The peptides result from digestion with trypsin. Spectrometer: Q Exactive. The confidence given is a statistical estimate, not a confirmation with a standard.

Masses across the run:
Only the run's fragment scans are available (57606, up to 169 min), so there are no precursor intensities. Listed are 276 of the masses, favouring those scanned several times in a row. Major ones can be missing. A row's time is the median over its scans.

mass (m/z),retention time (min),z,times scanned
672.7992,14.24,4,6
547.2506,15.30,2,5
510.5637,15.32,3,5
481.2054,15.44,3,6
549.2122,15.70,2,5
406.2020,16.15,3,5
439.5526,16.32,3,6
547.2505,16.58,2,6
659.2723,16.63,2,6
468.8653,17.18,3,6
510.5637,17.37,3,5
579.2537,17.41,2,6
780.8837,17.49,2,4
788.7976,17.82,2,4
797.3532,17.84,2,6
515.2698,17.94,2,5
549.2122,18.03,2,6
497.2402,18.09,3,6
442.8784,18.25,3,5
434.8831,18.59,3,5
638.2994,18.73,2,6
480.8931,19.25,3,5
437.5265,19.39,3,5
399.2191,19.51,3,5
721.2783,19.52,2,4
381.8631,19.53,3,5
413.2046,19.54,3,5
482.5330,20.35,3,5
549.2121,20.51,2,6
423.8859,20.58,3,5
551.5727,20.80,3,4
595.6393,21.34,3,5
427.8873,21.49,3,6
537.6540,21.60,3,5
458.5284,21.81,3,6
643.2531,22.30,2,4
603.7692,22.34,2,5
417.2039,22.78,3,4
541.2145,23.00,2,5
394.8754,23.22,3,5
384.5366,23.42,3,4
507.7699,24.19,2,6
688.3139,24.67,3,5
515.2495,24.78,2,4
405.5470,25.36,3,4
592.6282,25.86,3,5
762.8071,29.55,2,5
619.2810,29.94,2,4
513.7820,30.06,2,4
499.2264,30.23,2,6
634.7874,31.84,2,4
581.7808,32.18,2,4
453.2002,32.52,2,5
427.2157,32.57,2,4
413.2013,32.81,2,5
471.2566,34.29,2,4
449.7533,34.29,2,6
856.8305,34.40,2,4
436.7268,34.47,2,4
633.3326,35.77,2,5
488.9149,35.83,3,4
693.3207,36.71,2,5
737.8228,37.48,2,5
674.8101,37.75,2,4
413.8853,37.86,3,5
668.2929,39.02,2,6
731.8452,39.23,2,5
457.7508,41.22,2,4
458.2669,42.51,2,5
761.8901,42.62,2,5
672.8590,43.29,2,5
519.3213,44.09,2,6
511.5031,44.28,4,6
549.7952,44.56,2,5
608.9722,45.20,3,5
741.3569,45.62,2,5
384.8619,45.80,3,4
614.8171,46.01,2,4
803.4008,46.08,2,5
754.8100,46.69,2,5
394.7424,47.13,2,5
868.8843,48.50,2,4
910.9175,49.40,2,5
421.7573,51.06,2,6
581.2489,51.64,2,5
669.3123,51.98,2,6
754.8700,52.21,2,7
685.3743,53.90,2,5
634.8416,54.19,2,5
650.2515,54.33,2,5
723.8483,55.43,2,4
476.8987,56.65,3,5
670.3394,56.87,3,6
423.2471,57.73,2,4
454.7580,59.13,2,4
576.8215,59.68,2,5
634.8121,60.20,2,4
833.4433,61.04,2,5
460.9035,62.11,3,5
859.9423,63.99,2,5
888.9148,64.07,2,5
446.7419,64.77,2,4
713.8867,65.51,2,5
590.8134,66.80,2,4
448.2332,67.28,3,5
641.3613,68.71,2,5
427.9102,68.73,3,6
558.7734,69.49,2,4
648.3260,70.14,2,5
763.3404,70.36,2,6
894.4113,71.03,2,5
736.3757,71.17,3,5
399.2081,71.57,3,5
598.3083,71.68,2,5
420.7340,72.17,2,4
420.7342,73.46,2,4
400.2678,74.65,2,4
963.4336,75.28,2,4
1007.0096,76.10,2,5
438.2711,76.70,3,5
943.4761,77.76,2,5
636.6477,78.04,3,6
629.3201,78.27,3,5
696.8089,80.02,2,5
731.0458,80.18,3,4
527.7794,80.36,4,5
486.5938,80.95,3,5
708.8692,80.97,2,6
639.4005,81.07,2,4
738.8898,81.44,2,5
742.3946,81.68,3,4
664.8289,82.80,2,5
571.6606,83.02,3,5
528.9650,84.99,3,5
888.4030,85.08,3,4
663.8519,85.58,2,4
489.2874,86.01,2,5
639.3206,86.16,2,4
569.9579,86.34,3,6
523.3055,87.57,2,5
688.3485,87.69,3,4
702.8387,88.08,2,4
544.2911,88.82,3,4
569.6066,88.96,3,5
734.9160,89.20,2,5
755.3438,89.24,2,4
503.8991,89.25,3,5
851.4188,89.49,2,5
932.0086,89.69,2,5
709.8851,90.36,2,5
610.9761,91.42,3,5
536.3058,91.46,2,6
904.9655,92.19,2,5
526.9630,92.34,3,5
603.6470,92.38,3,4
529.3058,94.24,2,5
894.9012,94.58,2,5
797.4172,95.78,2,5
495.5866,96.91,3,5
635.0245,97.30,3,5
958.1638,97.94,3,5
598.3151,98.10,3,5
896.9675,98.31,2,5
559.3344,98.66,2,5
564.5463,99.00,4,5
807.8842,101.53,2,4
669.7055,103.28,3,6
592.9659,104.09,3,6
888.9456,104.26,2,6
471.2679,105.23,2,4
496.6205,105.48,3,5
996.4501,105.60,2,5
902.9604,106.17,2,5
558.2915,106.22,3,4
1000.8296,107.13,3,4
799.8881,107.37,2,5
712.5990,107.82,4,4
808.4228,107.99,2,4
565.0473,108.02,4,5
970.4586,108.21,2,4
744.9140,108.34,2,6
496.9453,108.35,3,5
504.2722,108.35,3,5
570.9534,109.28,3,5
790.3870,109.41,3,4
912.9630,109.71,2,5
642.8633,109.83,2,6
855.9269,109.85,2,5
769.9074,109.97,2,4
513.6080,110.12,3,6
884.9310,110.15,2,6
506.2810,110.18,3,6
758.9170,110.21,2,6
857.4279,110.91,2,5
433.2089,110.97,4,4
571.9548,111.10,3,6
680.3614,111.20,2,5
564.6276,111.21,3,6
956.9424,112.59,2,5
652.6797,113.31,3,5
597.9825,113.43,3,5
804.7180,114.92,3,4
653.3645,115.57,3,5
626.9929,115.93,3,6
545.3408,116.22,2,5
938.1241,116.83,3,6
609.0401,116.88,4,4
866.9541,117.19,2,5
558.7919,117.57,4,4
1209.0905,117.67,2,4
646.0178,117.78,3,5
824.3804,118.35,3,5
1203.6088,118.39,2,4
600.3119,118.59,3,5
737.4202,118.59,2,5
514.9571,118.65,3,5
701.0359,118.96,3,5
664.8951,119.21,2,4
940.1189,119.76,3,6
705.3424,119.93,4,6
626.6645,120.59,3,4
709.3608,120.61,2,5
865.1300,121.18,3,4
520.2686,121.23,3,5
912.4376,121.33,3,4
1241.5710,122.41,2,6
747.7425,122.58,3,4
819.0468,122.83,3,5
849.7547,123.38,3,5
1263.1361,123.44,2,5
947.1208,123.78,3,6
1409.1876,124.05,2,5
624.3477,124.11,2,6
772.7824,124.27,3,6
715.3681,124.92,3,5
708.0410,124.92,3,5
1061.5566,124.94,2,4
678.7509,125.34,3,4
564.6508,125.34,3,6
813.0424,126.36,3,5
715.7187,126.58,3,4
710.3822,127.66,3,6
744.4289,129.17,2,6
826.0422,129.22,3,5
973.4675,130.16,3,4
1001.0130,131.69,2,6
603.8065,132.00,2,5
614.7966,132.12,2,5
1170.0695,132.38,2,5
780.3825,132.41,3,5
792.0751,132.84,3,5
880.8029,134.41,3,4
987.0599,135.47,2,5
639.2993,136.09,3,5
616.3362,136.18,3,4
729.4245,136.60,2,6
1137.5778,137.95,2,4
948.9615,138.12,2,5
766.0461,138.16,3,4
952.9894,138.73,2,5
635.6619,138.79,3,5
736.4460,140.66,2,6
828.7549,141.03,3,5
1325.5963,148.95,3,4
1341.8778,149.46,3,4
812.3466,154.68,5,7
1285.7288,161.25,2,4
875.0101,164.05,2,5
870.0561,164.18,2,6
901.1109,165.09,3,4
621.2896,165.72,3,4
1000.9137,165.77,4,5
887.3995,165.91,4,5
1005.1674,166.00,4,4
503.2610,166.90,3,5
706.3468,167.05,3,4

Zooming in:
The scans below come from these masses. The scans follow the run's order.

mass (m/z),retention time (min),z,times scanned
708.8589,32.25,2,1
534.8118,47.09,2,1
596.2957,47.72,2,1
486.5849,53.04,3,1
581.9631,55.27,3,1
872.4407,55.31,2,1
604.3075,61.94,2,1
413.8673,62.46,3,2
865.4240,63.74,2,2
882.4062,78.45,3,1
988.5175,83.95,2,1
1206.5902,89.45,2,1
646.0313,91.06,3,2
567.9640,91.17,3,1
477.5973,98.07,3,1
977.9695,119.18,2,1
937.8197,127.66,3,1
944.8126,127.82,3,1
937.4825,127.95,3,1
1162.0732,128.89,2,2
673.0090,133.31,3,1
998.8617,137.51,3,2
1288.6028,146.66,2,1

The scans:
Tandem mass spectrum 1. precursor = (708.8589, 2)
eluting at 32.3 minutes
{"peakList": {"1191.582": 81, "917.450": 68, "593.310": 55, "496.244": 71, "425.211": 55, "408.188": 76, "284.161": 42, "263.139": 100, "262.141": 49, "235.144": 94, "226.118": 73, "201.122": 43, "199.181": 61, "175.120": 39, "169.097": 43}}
Peak labels:
m/z 262.141: y2 +DK
m/z 425.211: y3 +Y
m/z 496.244: y4 +A
m/z 917.450: y8
m/z 263.139: b2 +YV
m/z 235.144: a2
Candidate: YVVHNVAHAYDK isolated at M+1
Match confidence: strong, 90%
Also possible: none found

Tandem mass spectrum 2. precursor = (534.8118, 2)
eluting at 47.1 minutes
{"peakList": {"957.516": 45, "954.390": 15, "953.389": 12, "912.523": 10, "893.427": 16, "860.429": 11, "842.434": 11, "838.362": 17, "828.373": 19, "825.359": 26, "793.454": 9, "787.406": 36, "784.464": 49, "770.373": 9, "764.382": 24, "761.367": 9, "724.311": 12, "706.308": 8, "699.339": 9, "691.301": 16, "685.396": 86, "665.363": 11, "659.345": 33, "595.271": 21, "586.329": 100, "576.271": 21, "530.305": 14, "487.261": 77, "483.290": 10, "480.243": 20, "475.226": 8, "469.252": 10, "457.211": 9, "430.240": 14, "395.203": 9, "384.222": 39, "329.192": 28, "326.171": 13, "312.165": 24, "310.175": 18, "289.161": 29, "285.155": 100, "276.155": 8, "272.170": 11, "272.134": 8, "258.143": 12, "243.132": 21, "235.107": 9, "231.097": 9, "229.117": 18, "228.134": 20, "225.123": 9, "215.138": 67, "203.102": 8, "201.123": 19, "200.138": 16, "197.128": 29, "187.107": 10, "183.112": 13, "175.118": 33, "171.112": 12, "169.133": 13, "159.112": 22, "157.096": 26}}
Peak labels:
m/z 175.118: y1 +R
m/z 329.192: y3 +PG
m/z 430.240: y4 +T
m/z 487.261: y5 +G
m/z 586.329: y6 +V
m/z 685.396: y7 +V
m/z 784.464: y8 +V
m/z 912.523: y9 +Q
m/z 157.096: b2 +GV
m/z 285.155: b3 +Q
m/z 384.222: b4 +V
m/z 483.290: b5 +V
m/z 312.165: y3-NH3
m/z 469.252: y5-H2O
m/z 200.138: int. VQ-CO
m/z 228.134: int. VQ
m/z 258.143: int. VGT
Candidate: GVQVVVGTPGR
Match confidence: very strong, 99%
Also possible: none found

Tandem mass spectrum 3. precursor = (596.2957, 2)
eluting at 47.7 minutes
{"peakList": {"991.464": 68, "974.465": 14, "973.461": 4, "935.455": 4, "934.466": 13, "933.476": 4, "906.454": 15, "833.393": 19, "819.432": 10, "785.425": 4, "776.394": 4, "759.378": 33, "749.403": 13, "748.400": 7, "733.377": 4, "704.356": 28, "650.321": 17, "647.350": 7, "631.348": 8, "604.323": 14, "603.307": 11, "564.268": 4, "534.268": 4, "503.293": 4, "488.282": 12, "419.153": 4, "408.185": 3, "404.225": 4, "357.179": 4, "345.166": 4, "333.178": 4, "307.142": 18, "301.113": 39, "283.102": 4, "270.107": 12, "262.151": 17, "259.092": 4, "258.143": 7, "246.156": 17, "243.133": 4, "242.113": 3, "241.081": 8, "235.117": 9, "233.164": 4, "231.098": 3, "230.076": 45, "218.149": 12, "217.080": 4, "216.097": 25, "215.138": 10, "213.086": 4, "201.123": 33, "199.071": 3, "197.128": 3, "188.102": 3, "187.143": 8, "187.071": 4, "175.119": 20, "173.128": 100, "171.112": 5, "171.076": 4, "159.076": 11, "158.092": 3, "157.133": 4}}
Peak labels:
m/z 175.119: y1 +R
m/z 246.156: y2 +A
m/z 488.282: y4 +LE
m/z 603.307: y5 +D
m/z 704.356: y6 +T
m/z 833.393: y7 +E
m/z 991.464: y9 +GT
m/z 201.123: b2 +SL
m/z 258.143: b3 +G
m/z 158.092: y1-NH3
m/z 973.461: y9-H2O
m/z 173.128: a2
m/z 159.076: int. GT
m/z 171.112: int. LG
m/z 199.071: int. TD-H2O
m/z 213.086: int. TE-H2O
m/z 215.138: int. LE-CO
m/z 217.080: int. TD
m/z 231.098: int. TE
m/z 243.133: int. LE
Candidate: SLGTETDLEAR
Match confidence: very strong, 99%
Also possible: none found

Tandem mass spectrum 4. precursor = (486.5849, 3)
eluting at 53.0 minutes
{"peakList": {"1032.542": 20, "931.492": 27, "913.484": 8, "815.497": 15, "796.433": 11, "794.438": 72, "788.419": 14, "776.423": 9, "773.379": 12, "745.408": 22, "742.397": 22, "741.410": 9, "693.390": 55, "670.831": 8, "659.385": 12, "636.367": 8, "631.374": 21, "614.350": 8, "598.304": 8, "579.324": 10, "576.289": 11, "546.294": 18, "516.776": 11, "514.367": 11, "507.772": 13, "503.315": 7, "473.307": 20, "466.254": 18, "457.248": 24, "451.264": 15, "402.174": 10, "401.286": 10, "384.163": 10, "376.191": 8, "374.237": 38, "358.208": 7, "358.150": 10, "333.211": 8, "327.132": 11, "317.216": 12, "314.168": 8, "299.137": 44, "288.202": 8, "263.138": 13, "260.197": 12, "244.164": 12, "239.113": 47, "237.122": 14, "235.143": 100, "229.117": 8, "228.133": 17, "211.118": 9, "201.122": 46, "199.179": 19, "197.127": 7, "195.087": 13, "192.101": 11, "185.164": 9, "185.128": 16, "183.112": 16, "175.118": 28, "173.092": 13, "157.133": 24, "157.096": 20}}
Peak labels:
m/z 260.197: y2 +LK
m/z 317.216: y3 +G
m/z 374.237: y4 +G
m/z 473.307: y5 +V
m/z 636.367: y6 +Y
m/z 693.390: y7 +G
m/z 794.438: y8 +T
m/z 931.492: y9 +H
m/z 466.254: y9²⁺
m/z 1032.542: y10 +T
m/z 516.776: y10²⁺
m/z 598.304: y11²⁺ +Y
m/z 263.138: b2 +VY
m/z 776.423: y8-H2O
m/z 913.484: y9-H2O
m/z 457.248: y9-H2O²⁺
m/z 507.772: y10-H2O²⁺
m/z 670.831: y12-H2O²⁺
m/z 235.143: a2
m/z 157.096: int. VG
m/z 211.118: int. TH-CO
m/z 228.133: int. GGL
m/z 239.113: int. TH
m/z 299.137: int. YY-CO
m/z 327.132: int. YY
m/z 384.163: int. YTH-H2O
m/z 402.174: int. YTH
Candidate: VYYTHTGYVGGLK
Match confidence: very strong, 99%
Also possible: none found

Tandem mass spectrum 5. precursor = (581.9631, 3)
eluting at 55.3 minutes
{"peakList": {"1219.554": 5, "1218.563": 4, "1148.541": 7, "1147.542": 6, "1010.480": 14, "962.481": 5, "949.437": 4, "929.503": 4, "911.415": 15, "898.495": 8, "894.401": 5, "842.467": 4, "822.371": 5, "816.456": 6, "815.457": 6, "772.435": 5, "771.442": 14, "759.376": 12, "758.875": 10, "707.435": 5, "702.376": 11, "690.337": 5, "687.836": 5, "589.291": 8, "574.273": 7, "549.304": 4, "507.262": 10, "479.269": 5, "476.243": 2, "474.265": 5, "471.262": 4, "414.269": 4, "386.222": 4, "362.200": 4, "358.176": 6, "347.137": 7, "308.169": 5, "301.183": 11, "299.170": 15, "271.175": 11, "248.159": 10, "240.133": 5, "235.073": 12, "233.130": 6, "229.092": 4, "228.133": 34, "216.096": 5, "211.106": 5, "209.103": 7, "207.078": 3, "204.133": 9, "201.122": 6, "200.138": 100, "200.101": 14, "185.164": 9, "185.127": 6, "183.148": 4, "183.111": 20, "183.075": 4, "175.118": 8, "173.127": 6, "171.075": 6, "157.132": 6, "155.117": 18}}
Peak labels:
m/z 248.159: y2 +TK
m/z 362.200: y3 +N
m/z 476.243: y4 +N
m/z 911.415: y8
m/z 1010.480: y9 +V
m/z 1147.542: y10 +H
m/z 574.273: y10²⁺
m/z 687.836: y13²⁺ +GVA
m/z 758.875: y15²⁺ +AA
m/z 228.133: b2 +NI
m/z 299.170: b3 +A
m/z 211.106: b2-NH3
m/z 200.138: a2
m/z 271.175: a3
m/z 157.132: int. IA-CO
m/z 185.127: int. IA
m/z 200.101: int. AAG
m/z 209.103: int. AH
m/z 216.096: int. NT
m/z 229.092: int. NN
m/z 308.169: int. VAH
m/z 759.376: y15²⁺ 13C
m/z 1148.541: y10 13C
Candidate: NIAAGVAHVNSSFNNTK
Match confidence: very strong, 99%
Also possible: none found

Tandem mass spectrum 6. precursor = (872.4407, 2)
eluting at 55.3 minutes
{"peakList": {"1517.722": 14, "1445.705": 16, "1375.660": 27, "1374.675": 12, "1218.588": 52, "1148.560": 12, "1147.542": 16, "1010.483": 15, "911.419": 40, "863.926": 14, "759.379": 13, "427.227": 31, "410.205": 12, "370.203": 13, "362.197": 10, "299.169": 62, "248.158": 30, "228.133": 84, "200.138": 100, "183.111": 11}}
The same neutral mass as scan 5, at another charge and at about the same time. Recurring here: that scan's b2, b3, y2, y3, y8, y9 and y10.
Peak labels:
m/z 248.158: y2 +TK
m/z 362.197: y3 +N
m/z 911.419: y8
m/z 1010.483: y9 +V
m/z 1147.542: y10 +H
m/z 1218.588: y11 +A
m/z 1374.675: y13 +GV
m/z 1445.705: y14 +A
m/z 228.133: b2 +NI
m/z 299.169: b3 +A
m/z 370.203: b4 +A
m/z 427.227: b5 +G
m/z 410.205: b5-NH3
m/z 200.138: a2
m/z 863.926: prec-NH3²⁺
Candidate: NIAAGVAHVNSSFNNTK
Match confidence: very strong, 99%
Also possible: none found

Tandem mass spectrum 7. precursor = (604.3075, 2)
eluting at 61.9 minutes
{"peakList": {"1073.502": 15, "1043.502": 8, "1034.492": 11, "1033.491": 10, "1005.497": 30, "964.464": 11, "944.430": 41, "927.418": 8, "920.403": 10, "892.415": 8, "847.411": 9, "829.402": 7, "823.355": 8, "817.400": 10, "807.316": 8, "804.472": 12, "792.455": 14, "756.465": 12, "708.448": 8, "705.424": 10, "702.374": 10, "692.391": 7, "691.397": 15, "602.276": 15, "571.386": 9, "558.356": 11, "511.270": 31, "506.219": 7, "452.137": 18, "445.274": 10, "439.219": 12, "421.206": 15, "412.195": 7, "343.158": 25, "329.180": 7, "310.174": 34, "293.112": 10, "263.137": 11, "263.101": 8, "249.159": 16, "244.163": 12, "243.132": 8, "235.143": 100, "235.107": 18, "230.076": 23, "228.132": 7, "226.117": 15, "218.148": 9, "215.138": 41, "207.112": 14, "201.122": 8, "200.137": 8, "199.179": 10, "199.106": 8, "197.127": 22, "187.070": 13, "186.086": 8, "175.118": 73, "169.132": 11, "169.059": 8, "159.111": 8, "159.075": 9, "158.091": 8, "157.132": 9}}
Peak labels:
m/z 175.118: y1 +R
m/z 756.465: y7
m/z 511.270: y10²⁺ +AGD(+21.98)
m/z 187.070: b2 +GE
m/z 452.137: b5 +AGD(+21.98)
m/z 807.316: b9
m/z 920.403: b10 +L
m/z 1033.491: b11 +L
m/z 158.091: y1-NH3
m/z 169.059: b2-H2O
m/z 159.075: a2
m/z 1005.497: a11
m/z 1034.492: b11 13C
Candidate: GEAGDNIGALLR and a sodium ion in place of a proton (+21.982 Da), position not fixed by the fragments
Match confidence: very weak, 30%
Also possible: none found

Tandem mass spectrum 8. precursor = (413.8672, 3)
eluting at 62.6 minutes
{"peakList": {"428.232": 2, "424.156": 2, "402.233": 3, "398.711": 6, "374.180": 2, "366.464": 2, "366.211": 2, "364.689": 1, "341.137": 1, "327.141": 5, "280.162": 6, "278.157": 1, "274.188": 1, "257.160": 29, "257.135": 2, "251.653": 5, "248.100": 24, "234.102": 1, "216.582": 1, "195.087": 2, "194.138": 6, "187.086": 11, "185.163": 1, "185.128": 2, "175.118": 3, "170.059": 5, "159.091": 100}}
Peak labels:
m/z 175.118: y1 +R
m/z 274.188: y2 +V
m/z 194.138: y3²⁺ +I
m/z 251.653: y4²⁺ +D
m/z 280.162: y5²⁺ +G
m/z 195.087: b2 +HG
m/z 424.156: b4 +DN
m/z 248.100: b5²⁺ +A
m/z 341.137: b6²⁺ +W
m/z 257.160: y2-NH3
m/z 364.689: y6-NH3²⁺
m/z 159.091: Imm-W
Candidate: HGDNAWGDIVR
Match confidence: very strong, 99%
Also possible: none found

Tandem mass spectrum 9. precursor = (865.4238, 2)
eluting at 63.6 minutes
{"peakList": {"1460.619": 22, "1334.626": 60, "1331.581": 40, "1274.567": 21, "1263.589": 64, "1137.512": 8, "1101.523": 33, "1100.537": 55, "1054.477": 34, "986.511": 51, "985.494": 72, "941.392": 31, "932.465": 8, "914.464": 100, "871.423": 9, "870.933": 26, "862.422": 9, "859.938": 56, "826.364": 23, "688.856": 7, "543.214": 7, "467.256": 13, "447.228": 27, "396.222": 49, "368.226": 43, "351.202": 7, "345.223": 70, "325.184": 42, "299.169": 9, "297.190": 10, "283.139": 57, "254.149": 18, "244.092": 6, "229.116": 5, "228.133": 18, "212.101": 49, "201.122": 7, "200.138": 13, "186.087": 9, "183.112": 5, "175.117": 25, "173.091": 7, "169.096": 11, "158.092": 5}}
Peak labels:
m/z 175.117: y1 +R
m/z 345.223: y3 +GL
m/z 914.464: y9
m/z 985.494: y10 +A
m/z 1100.537: y11 +D
m/z 1263.589: y12 +Y
m/z 1334.626: y13 +A
m/z 169.096: b2 +AP
m/z 283.139: b3 +N
m/z 396.222: b4 +I
m/z 467.256: b5 +A
m/z 158.092: y1-NH3
m/z 1054.477: b11-NH3
m/z 368.226: a4
m/z 200.138: int. NI-CO
m/z 212.101: int. PN
m/z 228.133: int. NI
m/z 244.092: int. ADG
m/z 299.169: int. NIA
m/z 325.184: int. PNI
Candidate: APNIAYDAPGTQADGLR
Match confidence: strong, 90%
Also possible: none found

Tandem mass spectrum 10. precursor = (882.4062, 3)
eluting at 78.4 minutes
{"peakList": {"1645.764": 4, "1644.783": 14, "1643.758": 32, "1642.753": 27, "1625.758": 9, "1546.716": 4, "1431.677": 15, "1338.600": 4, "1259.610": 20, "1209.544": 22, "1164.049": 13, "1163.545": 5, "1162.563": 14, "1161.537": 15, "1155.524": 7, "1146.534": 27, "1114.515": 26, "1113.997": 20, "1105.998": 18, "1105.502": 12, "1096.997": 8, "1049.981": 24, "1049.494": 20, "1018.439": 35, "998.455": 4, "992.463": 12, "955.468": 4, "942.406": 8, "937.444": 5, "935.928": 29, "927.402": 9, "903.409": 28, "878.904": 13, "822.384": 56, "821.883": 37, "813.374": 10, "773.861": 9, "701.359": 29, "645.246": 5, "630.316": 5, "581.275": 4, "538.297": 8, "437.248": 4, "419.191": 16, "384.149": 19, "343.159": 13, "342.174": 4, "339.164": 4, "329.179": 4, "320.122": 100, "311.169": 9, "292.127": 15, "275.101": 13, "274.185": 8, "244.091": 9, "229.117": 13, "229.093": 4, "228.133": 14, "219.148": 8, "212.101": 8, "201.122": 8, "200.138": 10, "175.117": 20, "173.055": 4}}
Peak labels:
m/z 175.117: y1 +R
m/z 274.185: y2 +V
m/z 437.248: y3 +Y
m/z 538.297: y4 +T
m/z 701.359: y5 +Y
m/z 903.409: y7 +SD
m/z 1018.439: y8 +D
m/z 1146.534: y9 +K
m/z 1259.610: y10 +I
m/z 630.316: y10²⁺
m/z 1431.677: y12 +GD
m/z 1642.753: y14 +PN
m/z 821.883: y14²⁺
m/z 878.904: y15²⁺ +N
m/z 935.928: y16²⁺ +N
m/z 992.463: y17²⁺ +I
m/z 1049.494: y18²⁺ +N
m/z 1113.997: y19²⁺ +E
m/z 1163.545: y20²⁺ +V
m/z 173.055: b2 +DG
m/z 320.122: b3 +F
m/z 419.191: b4 +V
m/z 342.174: y5-H2O²⁺
m/z 1625.758: y14-NH3
m/z 813.374: y14-NH3²⁺
m/z 927.402: y16-NH3²⁺
m/z 1105.502: y19-NH3²⁺
m/z 645.246: b6-NH3
m/z 292.127: a3
m/z 200.138: int. NI-CO
m/z 201.122: int. VE-CO
m/z 212.101: int. NP
m/z 228.133: int. NI
m/z 229.093: int. NN
m/z 229.117: int. VE
m/z 244.091: int. EN
m/z 343.159: int. VEN
m/z 384.149: int. PNGD
m/z 822.384: y14²⁺ 13C
m/z 1105.998: y19-NH3²⁺ 13C
m/z 1643.758: y14 13C
Candidate: DGFVENINNPNGDIKDSDYTYVR
Match confidence: very strong, 99%
Also possible: none found

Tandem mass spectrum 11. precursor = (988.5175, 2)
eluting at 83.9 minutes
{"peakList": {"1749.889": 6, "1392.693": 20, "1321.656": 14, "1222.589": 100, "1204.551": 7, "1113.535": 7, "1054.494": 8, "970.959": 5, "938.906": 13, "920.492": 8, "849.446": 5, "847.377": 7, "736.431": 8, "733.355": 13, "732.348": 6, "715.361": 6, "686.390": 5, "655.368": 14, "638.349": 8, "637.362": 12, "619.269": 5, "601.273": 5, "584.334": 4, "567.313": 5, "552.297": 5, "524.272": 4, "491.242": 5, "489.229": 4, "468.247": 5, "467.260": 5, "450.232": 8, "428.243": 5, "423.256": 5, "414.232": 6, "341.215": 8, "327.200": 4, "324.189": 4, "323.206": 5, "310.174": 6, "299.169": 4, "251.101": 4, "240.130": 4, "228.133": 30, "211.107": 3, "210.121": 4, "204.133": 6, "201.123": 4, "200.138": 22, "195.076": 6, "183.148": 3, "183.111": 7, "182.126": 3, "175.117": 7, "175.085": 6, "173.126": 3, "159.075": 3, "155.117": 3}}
Peak labels:
m/z 204.133: y2 +GK
m/z 491.242: y5 +DAT
m/z 733.355: y7 +EI
m/z 1054.494: y10 +GYT
m/z 1222.589: y12 +PA
m/z 1321.656: y13 +V
m/z 1392.693: y14 +A
m/z 228.133: b2 +QV
m/z 341.215: b3 +L
m/z 428.243: b4 +S
m/z 584.334: b6 +GV
m/z 655.368: b7 +A
m/z 715.361: y7-H2O
m/z 210.121: b2-H2O
m/z 211.107: b2-NH3
m/z 323.206: b3-H2O
m/z 324.189: b3-NH3
m/z 467.260: b5-H2O
m/z 468.247: b5-NH3
m/z 567.313: b6-NH3
m/z 637.362: b7-H2O
m/z 638.349: b7-NH3
m/z 736.431: b8-H2O
m/z 200.138: a2
m/z 159.075: int. TG
m/z 173.126: int. LS-CO
m/z 183.111: int. LS-H2O
m/z 201.123: int. LS
m/z 327.200: int. GVAV
m/z 619.269: int. PAGYTE
Candidate: QVLSGVAVPAGYTEIDATGK
Match confidence: strong, 90%
Also possible: none found

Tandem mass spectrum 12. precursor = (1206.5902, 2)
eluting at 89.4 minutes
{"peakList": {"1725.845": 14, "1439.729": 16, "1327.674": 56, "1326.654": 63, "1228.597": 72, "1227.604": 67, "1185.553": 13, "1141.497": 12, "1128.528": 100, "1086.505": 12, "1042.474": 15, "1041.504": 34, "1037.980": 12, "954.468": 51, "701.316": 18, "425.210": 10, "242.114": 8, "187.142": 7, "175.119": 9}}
Peak labels:
m/z 175.119: y1 +R
m/z 425.210: y3 +YS
m/z 701.316: y5 +FE
m/z 954.468: y8 +PGV
m/z 1041.504: y9 +S
m/z 1128.528: y10 +S
m/z 1227.604: y11 +V
m/z 1326.654: y12 +V
m/z 1439.729: y13 +I
m/z 1086.505: b11
m/z 1185.553: b12 +V
m/z 242.114: b3-H2O
m/z 1228.597: y11 13C
Candidate: TGTIEDANGNIVVSSPGVFEYSR
Match confidence: strong, 90%
Also possible: none found

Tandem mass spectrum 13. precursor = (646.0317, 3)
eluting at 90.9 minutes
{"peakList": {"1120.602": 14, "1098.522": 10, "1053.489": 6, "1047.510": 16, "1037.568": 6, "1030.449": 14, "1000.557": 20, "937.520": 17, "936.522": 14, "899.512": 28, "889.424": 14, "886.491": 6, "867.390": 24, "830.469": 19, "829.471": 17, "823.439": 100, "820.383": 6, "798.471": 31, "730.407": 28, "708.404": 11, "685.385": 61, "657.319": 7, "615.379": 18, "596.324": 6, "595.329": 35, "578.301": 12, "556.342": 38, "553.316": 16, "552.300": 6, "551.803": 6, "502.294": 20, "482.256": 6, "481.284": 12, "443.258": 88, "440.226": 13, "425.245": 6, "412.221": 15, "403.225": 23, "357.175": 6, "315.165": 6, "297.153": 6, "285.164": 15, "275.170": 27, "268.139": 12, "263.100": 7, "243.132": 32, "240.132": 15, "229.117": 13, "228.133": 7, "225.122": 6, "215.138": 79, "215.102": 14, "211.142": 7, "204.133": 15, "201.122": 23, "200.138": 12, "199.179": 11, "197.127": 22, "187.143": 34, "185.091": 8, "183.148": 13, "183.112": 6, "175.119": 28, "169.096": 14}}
Peak labels:
m/z 204.133: y2 +GK
m/z 275.170: y3 +A
m/z 443.258: y5 +PA
m/z 556.342: y6 +L
m/z 685.385: y7 +E
m/z 798.471: y8 +I
m/z 899.512: y9 +T
m/z 1000.557: y10 +T
m/z 285.164: b2 +QR
m/z 481.284: b4 +PV
m/z 595.329: b5 +N
m/z 708.404: b6 +L
m/z 823.439: b7 +D
m/z 412.221: b7²⁺
m/z 936.522: b8 +L
m/z 1037.568: b9 +T
m/z 268.139: b2-NH3
m/z 578.301: b5-NH3
m/z 1120.602: b10-H2O
m/z 886.491: b17-H2O²⁺
m/z 169.096: int. PA
m/z 183.148: int. LP-CO
m/z 187.143: int. LT-CO
m/z 197.127: int. PV
m/z 200.138: int. NL-CO
m/z 201.122: int. LD-CO
m/z 211.142: int. LP
m/z 215.138: int. LT
m/z 225.122: int. IE-H2O
m/z 228.133: int. NL
m/z 229.117: int. LD
m/z 240.132: int. PAA
m/z 243.132: int. IE
m/z 297.153: int. PAAG
Candidate: QRPVNLDLTTIELPAAGK
Match confidence: very strong, 99%
Also possible: none found

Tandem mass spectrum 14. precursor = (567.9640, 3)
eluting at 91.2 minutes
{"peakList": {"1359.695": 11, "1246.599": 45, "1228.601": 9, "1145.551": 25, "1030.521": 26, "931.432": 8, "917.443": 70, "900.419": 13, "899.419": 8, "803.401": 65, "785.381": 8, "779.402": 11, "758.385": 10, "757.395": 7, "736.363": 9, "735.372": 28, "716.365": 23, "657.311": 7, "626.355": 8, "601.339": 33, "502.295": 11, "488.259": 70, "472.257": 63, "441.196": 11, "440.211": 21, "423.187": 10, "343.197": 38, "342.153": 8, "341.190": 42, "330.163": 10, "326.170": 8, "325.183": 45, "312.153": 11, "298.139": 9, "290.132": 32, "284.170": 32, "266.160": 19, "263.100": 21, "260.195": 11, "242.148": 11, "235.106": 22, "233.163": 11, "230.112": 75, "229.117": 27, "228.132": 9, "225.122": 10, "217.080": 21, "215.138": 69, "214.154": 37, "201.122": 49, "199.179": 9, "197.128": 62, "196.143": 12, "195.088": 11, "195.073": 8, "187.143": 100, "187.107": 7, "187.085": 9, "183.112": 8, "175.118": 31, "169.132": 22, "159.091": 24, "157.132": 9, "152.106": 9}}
Peak labels:
m/z 284.170: y2 +HK
m/z 341.190: y3 +G
m/z 488.259: y4 +F
m/z 601.339: y5 +I
m/z 716.365: y6 +D
m/z 803.401: y7 +S
m/z 917.443: y8 +N
m/z 1030.521: y9 +L
m/z 1145.551: y10 +D
m/z 1246.599: y11 +T
m/z 1359.695: y12 +L
m/z 215.138: b2 +IT
m/z 343.197: b3 +Q
m/z 266.160: y2-H2O
m/z 785.381: y7-H2O
m/z 900.419: y8-NH3
m/z 1228.601: y11-H2O
m/z 735.372: y13-H2O²⁺
m/z 197.128: b2-H2O
m/z 325.183: b3-H2O
m/z 326.170: b3-NH3
m/z 187.143: a2
m/z 195.088: int. GH
m/z 201.122: int. DL-CO
m/z 214.154: int. QL-CO
m/z 217.080: int. TD
m/z 228.132: int. LN
m/z 229.117: int. DL
m/z 230.112: int. TQ
m/z 242.148: int. QL
m/z 312.153: int. LTD-H2O
m/z 330.163: int. LTD
m/z 342.153: int. FGH
Candidate: ITQLTDLNSDIFGHK
Match confidence: very strong, 99%
Also possible: none found

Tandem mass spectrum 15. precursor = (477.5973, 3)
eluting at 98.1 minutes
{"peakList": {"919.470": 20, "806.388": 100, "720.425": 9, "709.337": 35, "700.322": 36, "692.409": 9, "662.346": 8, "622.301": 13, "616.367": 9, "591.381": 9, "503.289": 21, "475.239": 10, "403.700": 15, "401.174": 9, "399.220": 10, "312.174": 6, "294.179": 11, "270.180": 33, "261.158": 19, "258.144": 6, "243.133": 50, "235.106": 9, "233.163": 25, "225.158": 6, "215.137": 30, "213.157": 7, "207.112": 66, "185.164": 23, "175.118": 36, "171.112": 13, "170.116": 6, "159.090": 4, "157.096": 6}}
Peak labels:
m/z 175.118: y1 +R
m/z 312.174: y2 +H
m/z 475.239: y3 +Y
m/z 622.301: y4 +F
m/z 709.337: y5 +S
m/z 806.388: y6 +P
m/z 403.700: y6²⁺
m/z 919.470: y7 +I
m/z 171.112: b2 +LG
m/z 270.180: b3 +V
m/z 157.096: int. GV
m/z 185.164: int. VI-CO
m/z 207.112: int. SF-CO
m/z 213.157: int. VI
m/z 215.137: int. IE-CO
m/z 235.106: int. SF
m/z 243.133: int. IE
m/z 399.220: int. GVIE
Candidate: LGVIEIPSFYHR
Match confidence: very strong, 99%
Also possible: none found

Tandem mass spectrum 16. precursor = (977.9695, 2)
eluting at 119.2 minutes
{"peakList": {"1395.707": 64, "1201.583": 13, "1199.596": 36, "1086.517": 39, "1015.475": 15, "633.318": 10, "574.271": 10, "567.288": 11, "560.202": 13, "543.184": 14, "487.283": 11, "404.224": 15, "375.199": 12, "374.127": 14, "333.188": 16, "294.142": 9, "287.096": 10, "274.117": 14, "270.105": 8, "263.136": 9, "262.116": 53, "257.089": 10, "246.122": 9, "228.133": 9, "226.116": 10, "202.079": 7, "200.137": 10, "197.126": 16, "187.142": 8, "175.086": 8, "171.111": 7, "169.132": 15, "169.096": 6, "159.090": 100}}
Peak labels:
m/z 333.188: y2 +WK
m/z 404.224: y3 +A
m/z 567.288: y4 +Y
m/z 1015.475: y8
m/z 1086.517: y9 +A
m/z 1199.596: y10 +L
m/z 1395.707: y12 +PV
m/z 274.117: b2 +WS
m/z 560.202: b5 +NGD
m/z 543.184: b5-NH3
m/z 246.122: a2
m/z 169.132: int. PV-CO
m/z 197.126: int. PV
m/z 202.079: int. SN
m/z 263.136: int. VY
m/z 270.105: int. GDP
m/z 287.096: int. NGD
m/z 374.127: int. SNGD
m/z 159.090: Imm-W
Candidate: WSNGDPVLASDFVYAWK
Match confidence: very strong, 99%
Also possible: none found

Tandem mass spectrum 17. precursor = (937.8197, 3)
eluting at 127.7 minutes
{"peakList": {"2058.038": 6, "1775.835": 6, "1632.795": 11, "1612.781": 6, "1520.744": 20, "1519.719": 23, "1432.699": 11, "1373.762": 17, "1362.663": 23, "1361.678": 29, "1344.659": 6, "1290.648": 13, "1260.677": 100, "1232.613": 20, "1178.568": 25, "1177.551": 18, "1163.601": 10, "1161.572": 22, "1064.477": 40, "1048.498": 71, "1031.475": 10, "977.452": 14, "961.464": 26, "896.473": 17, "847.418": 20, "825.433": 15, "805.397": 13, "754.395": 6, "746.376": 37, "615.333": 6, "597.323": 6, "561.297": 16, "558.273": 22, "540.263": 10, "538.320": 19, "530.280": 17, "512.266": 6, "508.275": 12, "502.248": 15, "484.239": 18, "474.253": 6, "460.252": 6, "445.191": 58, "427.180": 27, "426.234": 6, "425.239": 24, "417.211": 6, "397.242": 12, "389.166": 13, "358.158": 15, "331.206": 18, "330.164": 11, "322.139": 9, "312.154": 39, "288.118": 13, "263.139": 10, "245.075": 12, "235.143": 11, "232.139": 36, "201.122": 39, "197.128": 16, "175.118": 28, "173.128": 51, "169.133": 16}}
Peak labels:
m/z 175.118: y1 +R
m/z 232.139: y2 +G
m/z 331.206: y3 +V
m/z 460.252: y4 +E
m/z 561.297: y5 +T
m/z 746.376: y7 +GQ
m/z 847.418: y8 +T
m/z 961.464: y9 +N
m/z 1048.498: y10 +S
m/z 1161.572: y11 +L
m/z 1232.613: y12 +A
m/z 1432.699: y14 +AE
m/z 1519.719: y15 +S
m/z 1632.795: y16 +L
m/z 201.122: b2 +SI
m/z 330.164: b3 +E
m/z 445.191: b4 +D
m/z 558.273: b5 +L
m/z 754.395: b7 +PV
m/z 1031.475: y10-NH3
m/z 312.154: b3-H2O
m/z 427.180: b4-H2O
m/z 540.263: b5-H2O
m/z 173.128: a2
m/z 530.280: a5
m/z 169.133: int. PV-CO
m/z 197.128: int. PV
m/z 245.075: int. ED
m/z 288.118: int. SAE
m/z 358.158: int. IED
m/z 425.239: int. DLPV
m/z 508.275: int. PVPVD
m/z 538.320: int. PVDIL
Candidate: SIEDLPVPVDILSAEALSNTGQTEVGR isolated at M+1
Match confidence: very strong, 99%
Also possible: none found

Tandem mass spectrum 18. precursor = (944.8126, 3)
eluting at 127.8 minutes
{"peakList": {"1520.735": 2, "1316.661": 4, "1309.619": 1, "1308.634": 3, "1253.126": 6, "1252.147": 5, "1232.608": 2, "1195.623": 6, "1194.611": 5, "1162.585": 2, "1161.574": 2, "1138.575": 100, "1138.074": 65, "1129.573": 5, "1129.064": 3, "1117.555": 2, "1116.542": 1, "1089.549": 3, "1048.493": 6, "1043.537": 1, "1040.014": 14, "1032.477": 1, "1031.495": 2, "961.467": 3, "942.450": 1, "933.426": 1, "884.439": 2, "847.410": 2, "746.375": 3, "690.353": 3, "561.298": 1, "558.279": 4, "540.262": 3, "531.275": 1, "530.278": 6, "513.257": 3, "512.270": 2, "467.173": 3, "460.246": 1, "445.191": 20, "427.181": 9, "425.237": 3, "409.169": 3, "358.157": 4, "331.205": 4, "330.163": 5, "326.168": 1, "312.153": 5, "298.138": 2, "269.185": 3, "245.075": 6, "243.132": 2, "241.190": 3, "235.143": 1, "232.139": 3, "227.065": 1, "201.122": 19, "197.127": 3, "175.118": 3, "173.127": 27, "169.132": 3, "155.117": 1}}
Peak labels:
m/z 175.118: y1 +R
m/z 232.139: y2 +G
m/z 331.205: y3 +V
m/z 460.246: y4 +E
m/z 561.298: y5 +T
m/z 746.375: y7 +GQ
m/z 847.410: y8 +T
m/z 961.467: y9 +N
m/z 1048.493: y10 +S
m/z 1161.574: y11 +L
m/z 1232.608: y12 +A
m/z 884.439: y17²⁺
m/z 1040.014: y20²⁺ +PVD
m/z 1089.549: y21²⁺ +V
m/z 1138.074: y22²⁺ +P
m/z 1194.611: y23²⁺ +L
m/z 1316.661: y25²⁺ +ED
m/z 201.122: b2 +SI
m/z 330.163: b3 +E
m/z 445.191: b4 +D
m/z 558.279: b5 +L
m/z 1031.495: y20-NH3²⁺
m/z 1129.064: y22-H2O²⁺
m/z 1129.573: y22-NH3²⁺
m/z 312.153: b3-H2O
m/z 427.181: b4-H2O
m/z 540.262: b5-H2O
m/z 173.127: a2
m/z 530.278: a5
m/z 169.132: int. PV-CO
m/z 197.127: int. PV
m/z 227.065: int. ED-H2O
m/z 243.132: int. IE
m/z 245.075: int. ED
m/z 326.168: int. DLP
m/z 358.157: int. IED
m/z 425.237: int. DLPV
m/z 1138.575: y22²⁺ 13C
m/z 1162.585: y11 13C
Candidate: SIEDLPVPVDILSAEALSNTGQTEVGR with a sodium ion in place of a proton (+21.982 Da) (unlocalised)
Match confidence: strong, 90%
Also possible: none found

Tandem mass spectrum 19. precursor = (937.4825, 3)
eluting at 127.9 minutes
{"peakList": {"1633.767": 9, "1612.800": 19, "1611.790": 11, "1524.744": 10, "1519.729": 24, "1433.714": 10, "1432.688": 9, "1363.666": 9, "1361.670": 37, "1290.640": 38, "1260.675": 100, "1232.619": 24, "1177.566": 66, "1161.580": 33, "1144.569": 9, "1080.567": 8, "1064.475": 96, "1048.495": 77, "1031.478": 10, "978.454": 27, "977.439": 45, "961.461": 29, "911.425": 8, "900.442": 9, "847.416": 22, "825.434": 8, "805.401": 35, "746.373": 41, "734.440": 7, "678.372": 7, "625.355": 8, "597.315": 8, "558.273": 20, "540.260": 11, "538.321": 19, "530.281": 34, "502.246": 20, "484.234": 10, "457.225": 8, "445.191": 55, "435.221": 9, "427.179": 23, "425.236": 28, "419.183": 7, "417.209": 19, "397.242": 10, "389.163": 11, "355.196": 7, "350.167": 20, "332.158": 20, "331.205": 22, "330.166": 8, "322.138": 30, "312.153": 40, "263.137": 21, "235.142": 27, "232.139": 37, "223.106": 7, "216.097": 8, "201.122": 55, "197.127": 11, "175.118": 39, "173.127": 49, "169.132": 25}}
Against scan 18, this peptide measures about 21.99 Da lighter. Shared peaks include that scan's y2, y3, y7, y8, y9, y10, y11 and y12.
Peak labels:
m/z 175.118: y1 +R
m/z 232.139: y2 +G
m/z 331.205: y3 +V
m/z 746.373: y7
m/z 847.416: y8 +T
m/z 961.461: y9 +N
m/z 1048.495: y10 +S
m/z 1161.580: y11 +L
m/z 1232.619: y12 +A
m/z 1361.670: y13 +E
m/z 1432.688: y14 +A
m/z 1519.729: y15 +S
m/z 201.122: b2 +SI
m/z 330.166: b3 +E
m/z 445.191: b4 +D
m/z 558.273: b5 +L
m/z 1031.478: y10-NH3
m/z 1144.569: y11-NH3
m/z 312.153: b3-H2O
m/z 427.179: b4-H2O
m/z 540.260: b5-H2O
m/z 173.127: a2
m/z 530.281: a5
m/z 169.132: int. PV-CO
m/z 197.127: int. PV
m/z 216.097: int. NT
m/z 425.236: int. DLPV
m/z 538.321: int. PVDIL
m/z 625.355: int. PVDILS
Candidate: SIEDLPVPVDILSAEALSNTGQTEVGR
Match confidence: very strong, 99%
Also possible: none found
Looks chimeric with: YVSYALLSGDSSVLEDR, 2+, precursor 937.46. Ions: b2 263.137, b3 350.167, y3 419.183, y7 805.401, y10 1064.475, y11 1177.566, y12 1290.640, y14 1524.744

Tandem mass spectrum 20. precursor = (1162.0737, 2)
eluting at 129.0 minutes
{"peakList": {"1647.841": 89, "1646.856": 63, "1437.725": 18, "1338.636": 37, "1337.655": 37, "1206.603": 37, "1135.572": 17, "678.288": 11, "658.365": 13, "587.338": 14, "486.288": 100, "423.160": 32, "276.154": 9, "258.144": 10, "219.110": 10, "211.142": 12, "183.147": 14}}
Peak labels:
m/z 276.154: y2 +EK
m/z 486.288: y4 +PL
m/z 587.338: y5 +T
m/z 658.365: y6 +A
m/z 1135.572: y10
m/z 1206.603: y11 +A
m/z 1337.655: y12 +M
m/z 1646.856: y15 +PIV
m/z 219.110: b2 +FA
m/z 258.144: y2-H2O
m/z 183.147: int. PI-CO
m/z 211.142: int. PI
Candidate: FAESGANPIVMAGFSWATPLEK
Match confidence: strong, 90%
Also possible: none found

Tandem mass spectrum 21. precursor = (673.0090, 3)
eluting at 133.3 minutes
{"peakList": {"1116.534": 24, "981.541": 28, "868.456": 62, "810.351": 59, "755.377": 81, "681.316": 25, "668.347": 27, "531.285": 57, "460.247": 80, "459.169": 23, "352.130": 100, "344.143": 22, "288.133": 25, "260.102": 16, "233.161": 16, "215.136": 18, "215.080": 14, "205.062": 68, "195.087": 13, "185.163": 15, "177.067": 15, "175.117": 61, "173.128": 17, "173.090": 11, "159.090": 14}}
Peak labels:
m/z 175.117: y1 +R
m/z 460.247: y4 +PST
m/z 531.285: y5 +A
m/z 668.347: y6 +H
m/z 755.377: y7 +S
m/z 868.456: y8 +L
m/z 981.541: y9 +I
m/z 205.062: b2 +M(+15.99)G
m/z 352.130: b3 +F
m/z 288.133: b3-CH4SO
m/z 177.067: a2
m/z 344.143: int. IDD
m/z 459.169: int. DDVE
Candidate: M(+15.99)GFIDDVELILSHAPSTR
Match confidence: very strong, 99%
Also possible: none found

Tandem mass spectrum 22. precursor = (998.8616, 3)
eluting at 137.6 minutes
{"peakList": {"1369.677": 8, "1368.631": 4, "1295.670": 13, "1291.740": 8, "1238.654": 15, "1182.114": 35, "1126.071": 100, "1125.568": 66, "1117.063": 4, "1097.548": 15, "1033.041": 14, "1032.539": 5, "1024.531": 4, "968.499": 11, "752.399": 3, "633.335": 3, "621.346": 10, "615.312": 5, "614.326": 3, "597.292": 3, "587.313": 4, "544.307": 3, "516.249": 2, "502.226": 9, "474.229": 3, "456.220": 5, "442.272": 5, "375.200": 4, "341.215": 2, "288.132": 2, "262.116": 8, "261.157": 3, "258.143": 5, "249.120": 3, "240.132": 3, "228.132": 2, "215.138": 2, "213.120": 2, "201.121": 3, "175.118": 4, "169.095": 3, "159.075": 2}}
Peak labels:
m/z 175.118: y1 +R
m/z 442.272: y4 +PLG
m/z 621.346: y11²⁺
m/z 752.399: y13²⁺ +FD
m/z 968.499: y17²⁺
m/z 1032.539: y18²⁺ +Q
m/z 1125.568: y20²⁺ +GE
m/z 1182.114: y21²⁺ +I
m/z 1238.654: y22²⁺ +L
m/z 1295.670: y23²⁺ +N
m/z 258.143: b3 +VGT
m/z 1117.063: y20-NH3²⁺
m/z 240.132: b3-H2O
m/z 502.226: b5-NH3
m/z 614.326: b6-H2O
m/z 615.312: b6-NH3
m/z 159.075: int. GT
m/z 215.138: int. TI
m/z 228.132: int. NL
m/z 249.120: int. TF
m/z 262.116: int. FN
m/z 341.215: int. NLI
m/z 375.200: int. FNL
m/z 1126.071: y20²⁺ 13C
Candidate: VGTFNLIGEQGYLVFDEATQTIRPLGR
Match confidence: strong, 90%
Also possible: none found

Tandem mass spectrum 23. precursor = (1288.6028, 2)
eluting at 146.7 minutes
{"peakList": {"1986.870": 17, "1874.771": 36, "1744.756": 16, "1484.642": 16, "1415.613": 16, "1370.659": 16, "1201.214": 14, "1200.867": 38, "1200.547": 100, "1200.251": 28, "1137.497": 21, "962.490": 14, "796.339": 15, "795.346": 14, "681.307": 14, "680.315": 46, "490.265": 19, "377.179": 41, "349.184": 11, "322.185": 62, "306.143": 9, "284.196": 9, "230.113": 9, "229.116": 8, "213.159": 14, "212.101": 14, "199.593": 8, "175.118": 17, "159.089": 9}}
Peak labels:
m/z 175.118: y1 +R
m/z 322.185: y2 +F
m/z 680.315: y5 +WGD
m/z 795.346: y6 +D
m/z 1137.497: y9 +LND
m/z 1744.756: y14
m/z 1986.870: y16 +IE
m/z 230.113: b3 +ASA
m/z 377.179: b4 +F
m/z 490.265: b5 +I
m/z 1200.547: y20-NH3²⁺
m/z 212.101: b3-H2O
m/z 349.184: a4
m/z 213.159: int. IV
m/z 306.143: int. SAF
m/z 159.089: Imm-W
Candidate: ASAFIVIENFTNMLNDDWGDFR isolated at M+1
Match confidence: strong, 90%
Also possible: none found

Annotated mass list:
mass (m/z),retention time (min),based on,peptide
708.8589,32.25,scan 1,YVVHNVAHAYDK isolated at M+1
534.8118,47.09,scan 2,GVQVVVGTPGR
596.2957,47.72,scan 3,SLGTETDLEAR
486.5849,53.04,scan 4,VYYTHTGYVGGLK
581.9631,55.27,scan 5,NIAAGVAHVNSSFNNTK
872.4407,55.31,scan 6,NIAAGVAHVNSSFNNTK
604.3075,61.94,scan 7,GEAGDNIGALLR + a sodium ion in place of a proton (+21.982 Da) (site open) (only a guess)
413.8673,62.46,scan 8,HGDNAWGDIVR
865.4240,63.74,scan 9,APNIAYDAPGTQADGLR
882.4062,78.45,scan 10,DGFVENINNPNGDIKDSDYTYVR
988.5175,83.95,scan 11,QVLSGVAVPAGYTEIDATGK
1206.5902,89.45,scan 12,TGTIEDANGNIVVSSPGVFEYSR
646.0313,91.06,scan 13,QRPVNLDLTTIELPAAGK
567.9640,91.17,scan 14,ITQLTDLNSDIFGHK
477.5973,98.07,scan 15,LGVIEIPSFYHR
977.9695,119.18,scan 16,WSNGDPVLASDFVYAWK
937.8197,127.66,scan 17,SIEDLPVPVDILSAEALSNTGQTEVGR isolated at M+1
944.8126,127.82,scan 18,"SIEDLPVPVDILSAEALSNTGQTEVGR and a sodium ion in place of a proton (+21.982 Da), position not fixed by the fragments"
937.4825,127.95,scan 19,SIEDLPVPVDILSAEALSNTGQTEVGR
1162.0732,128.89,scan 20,FAESGANPIVMAGFSWATPLEK
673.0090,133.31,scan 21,M(+15.99)GFIDDVELILSHAPSTR
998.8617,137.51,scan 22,VGTFNLIGEQGYLVFDEATQTIRPLGR
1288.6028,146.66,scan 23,ASAFIVIENFTNMLNDDWGDFR isolated at M+1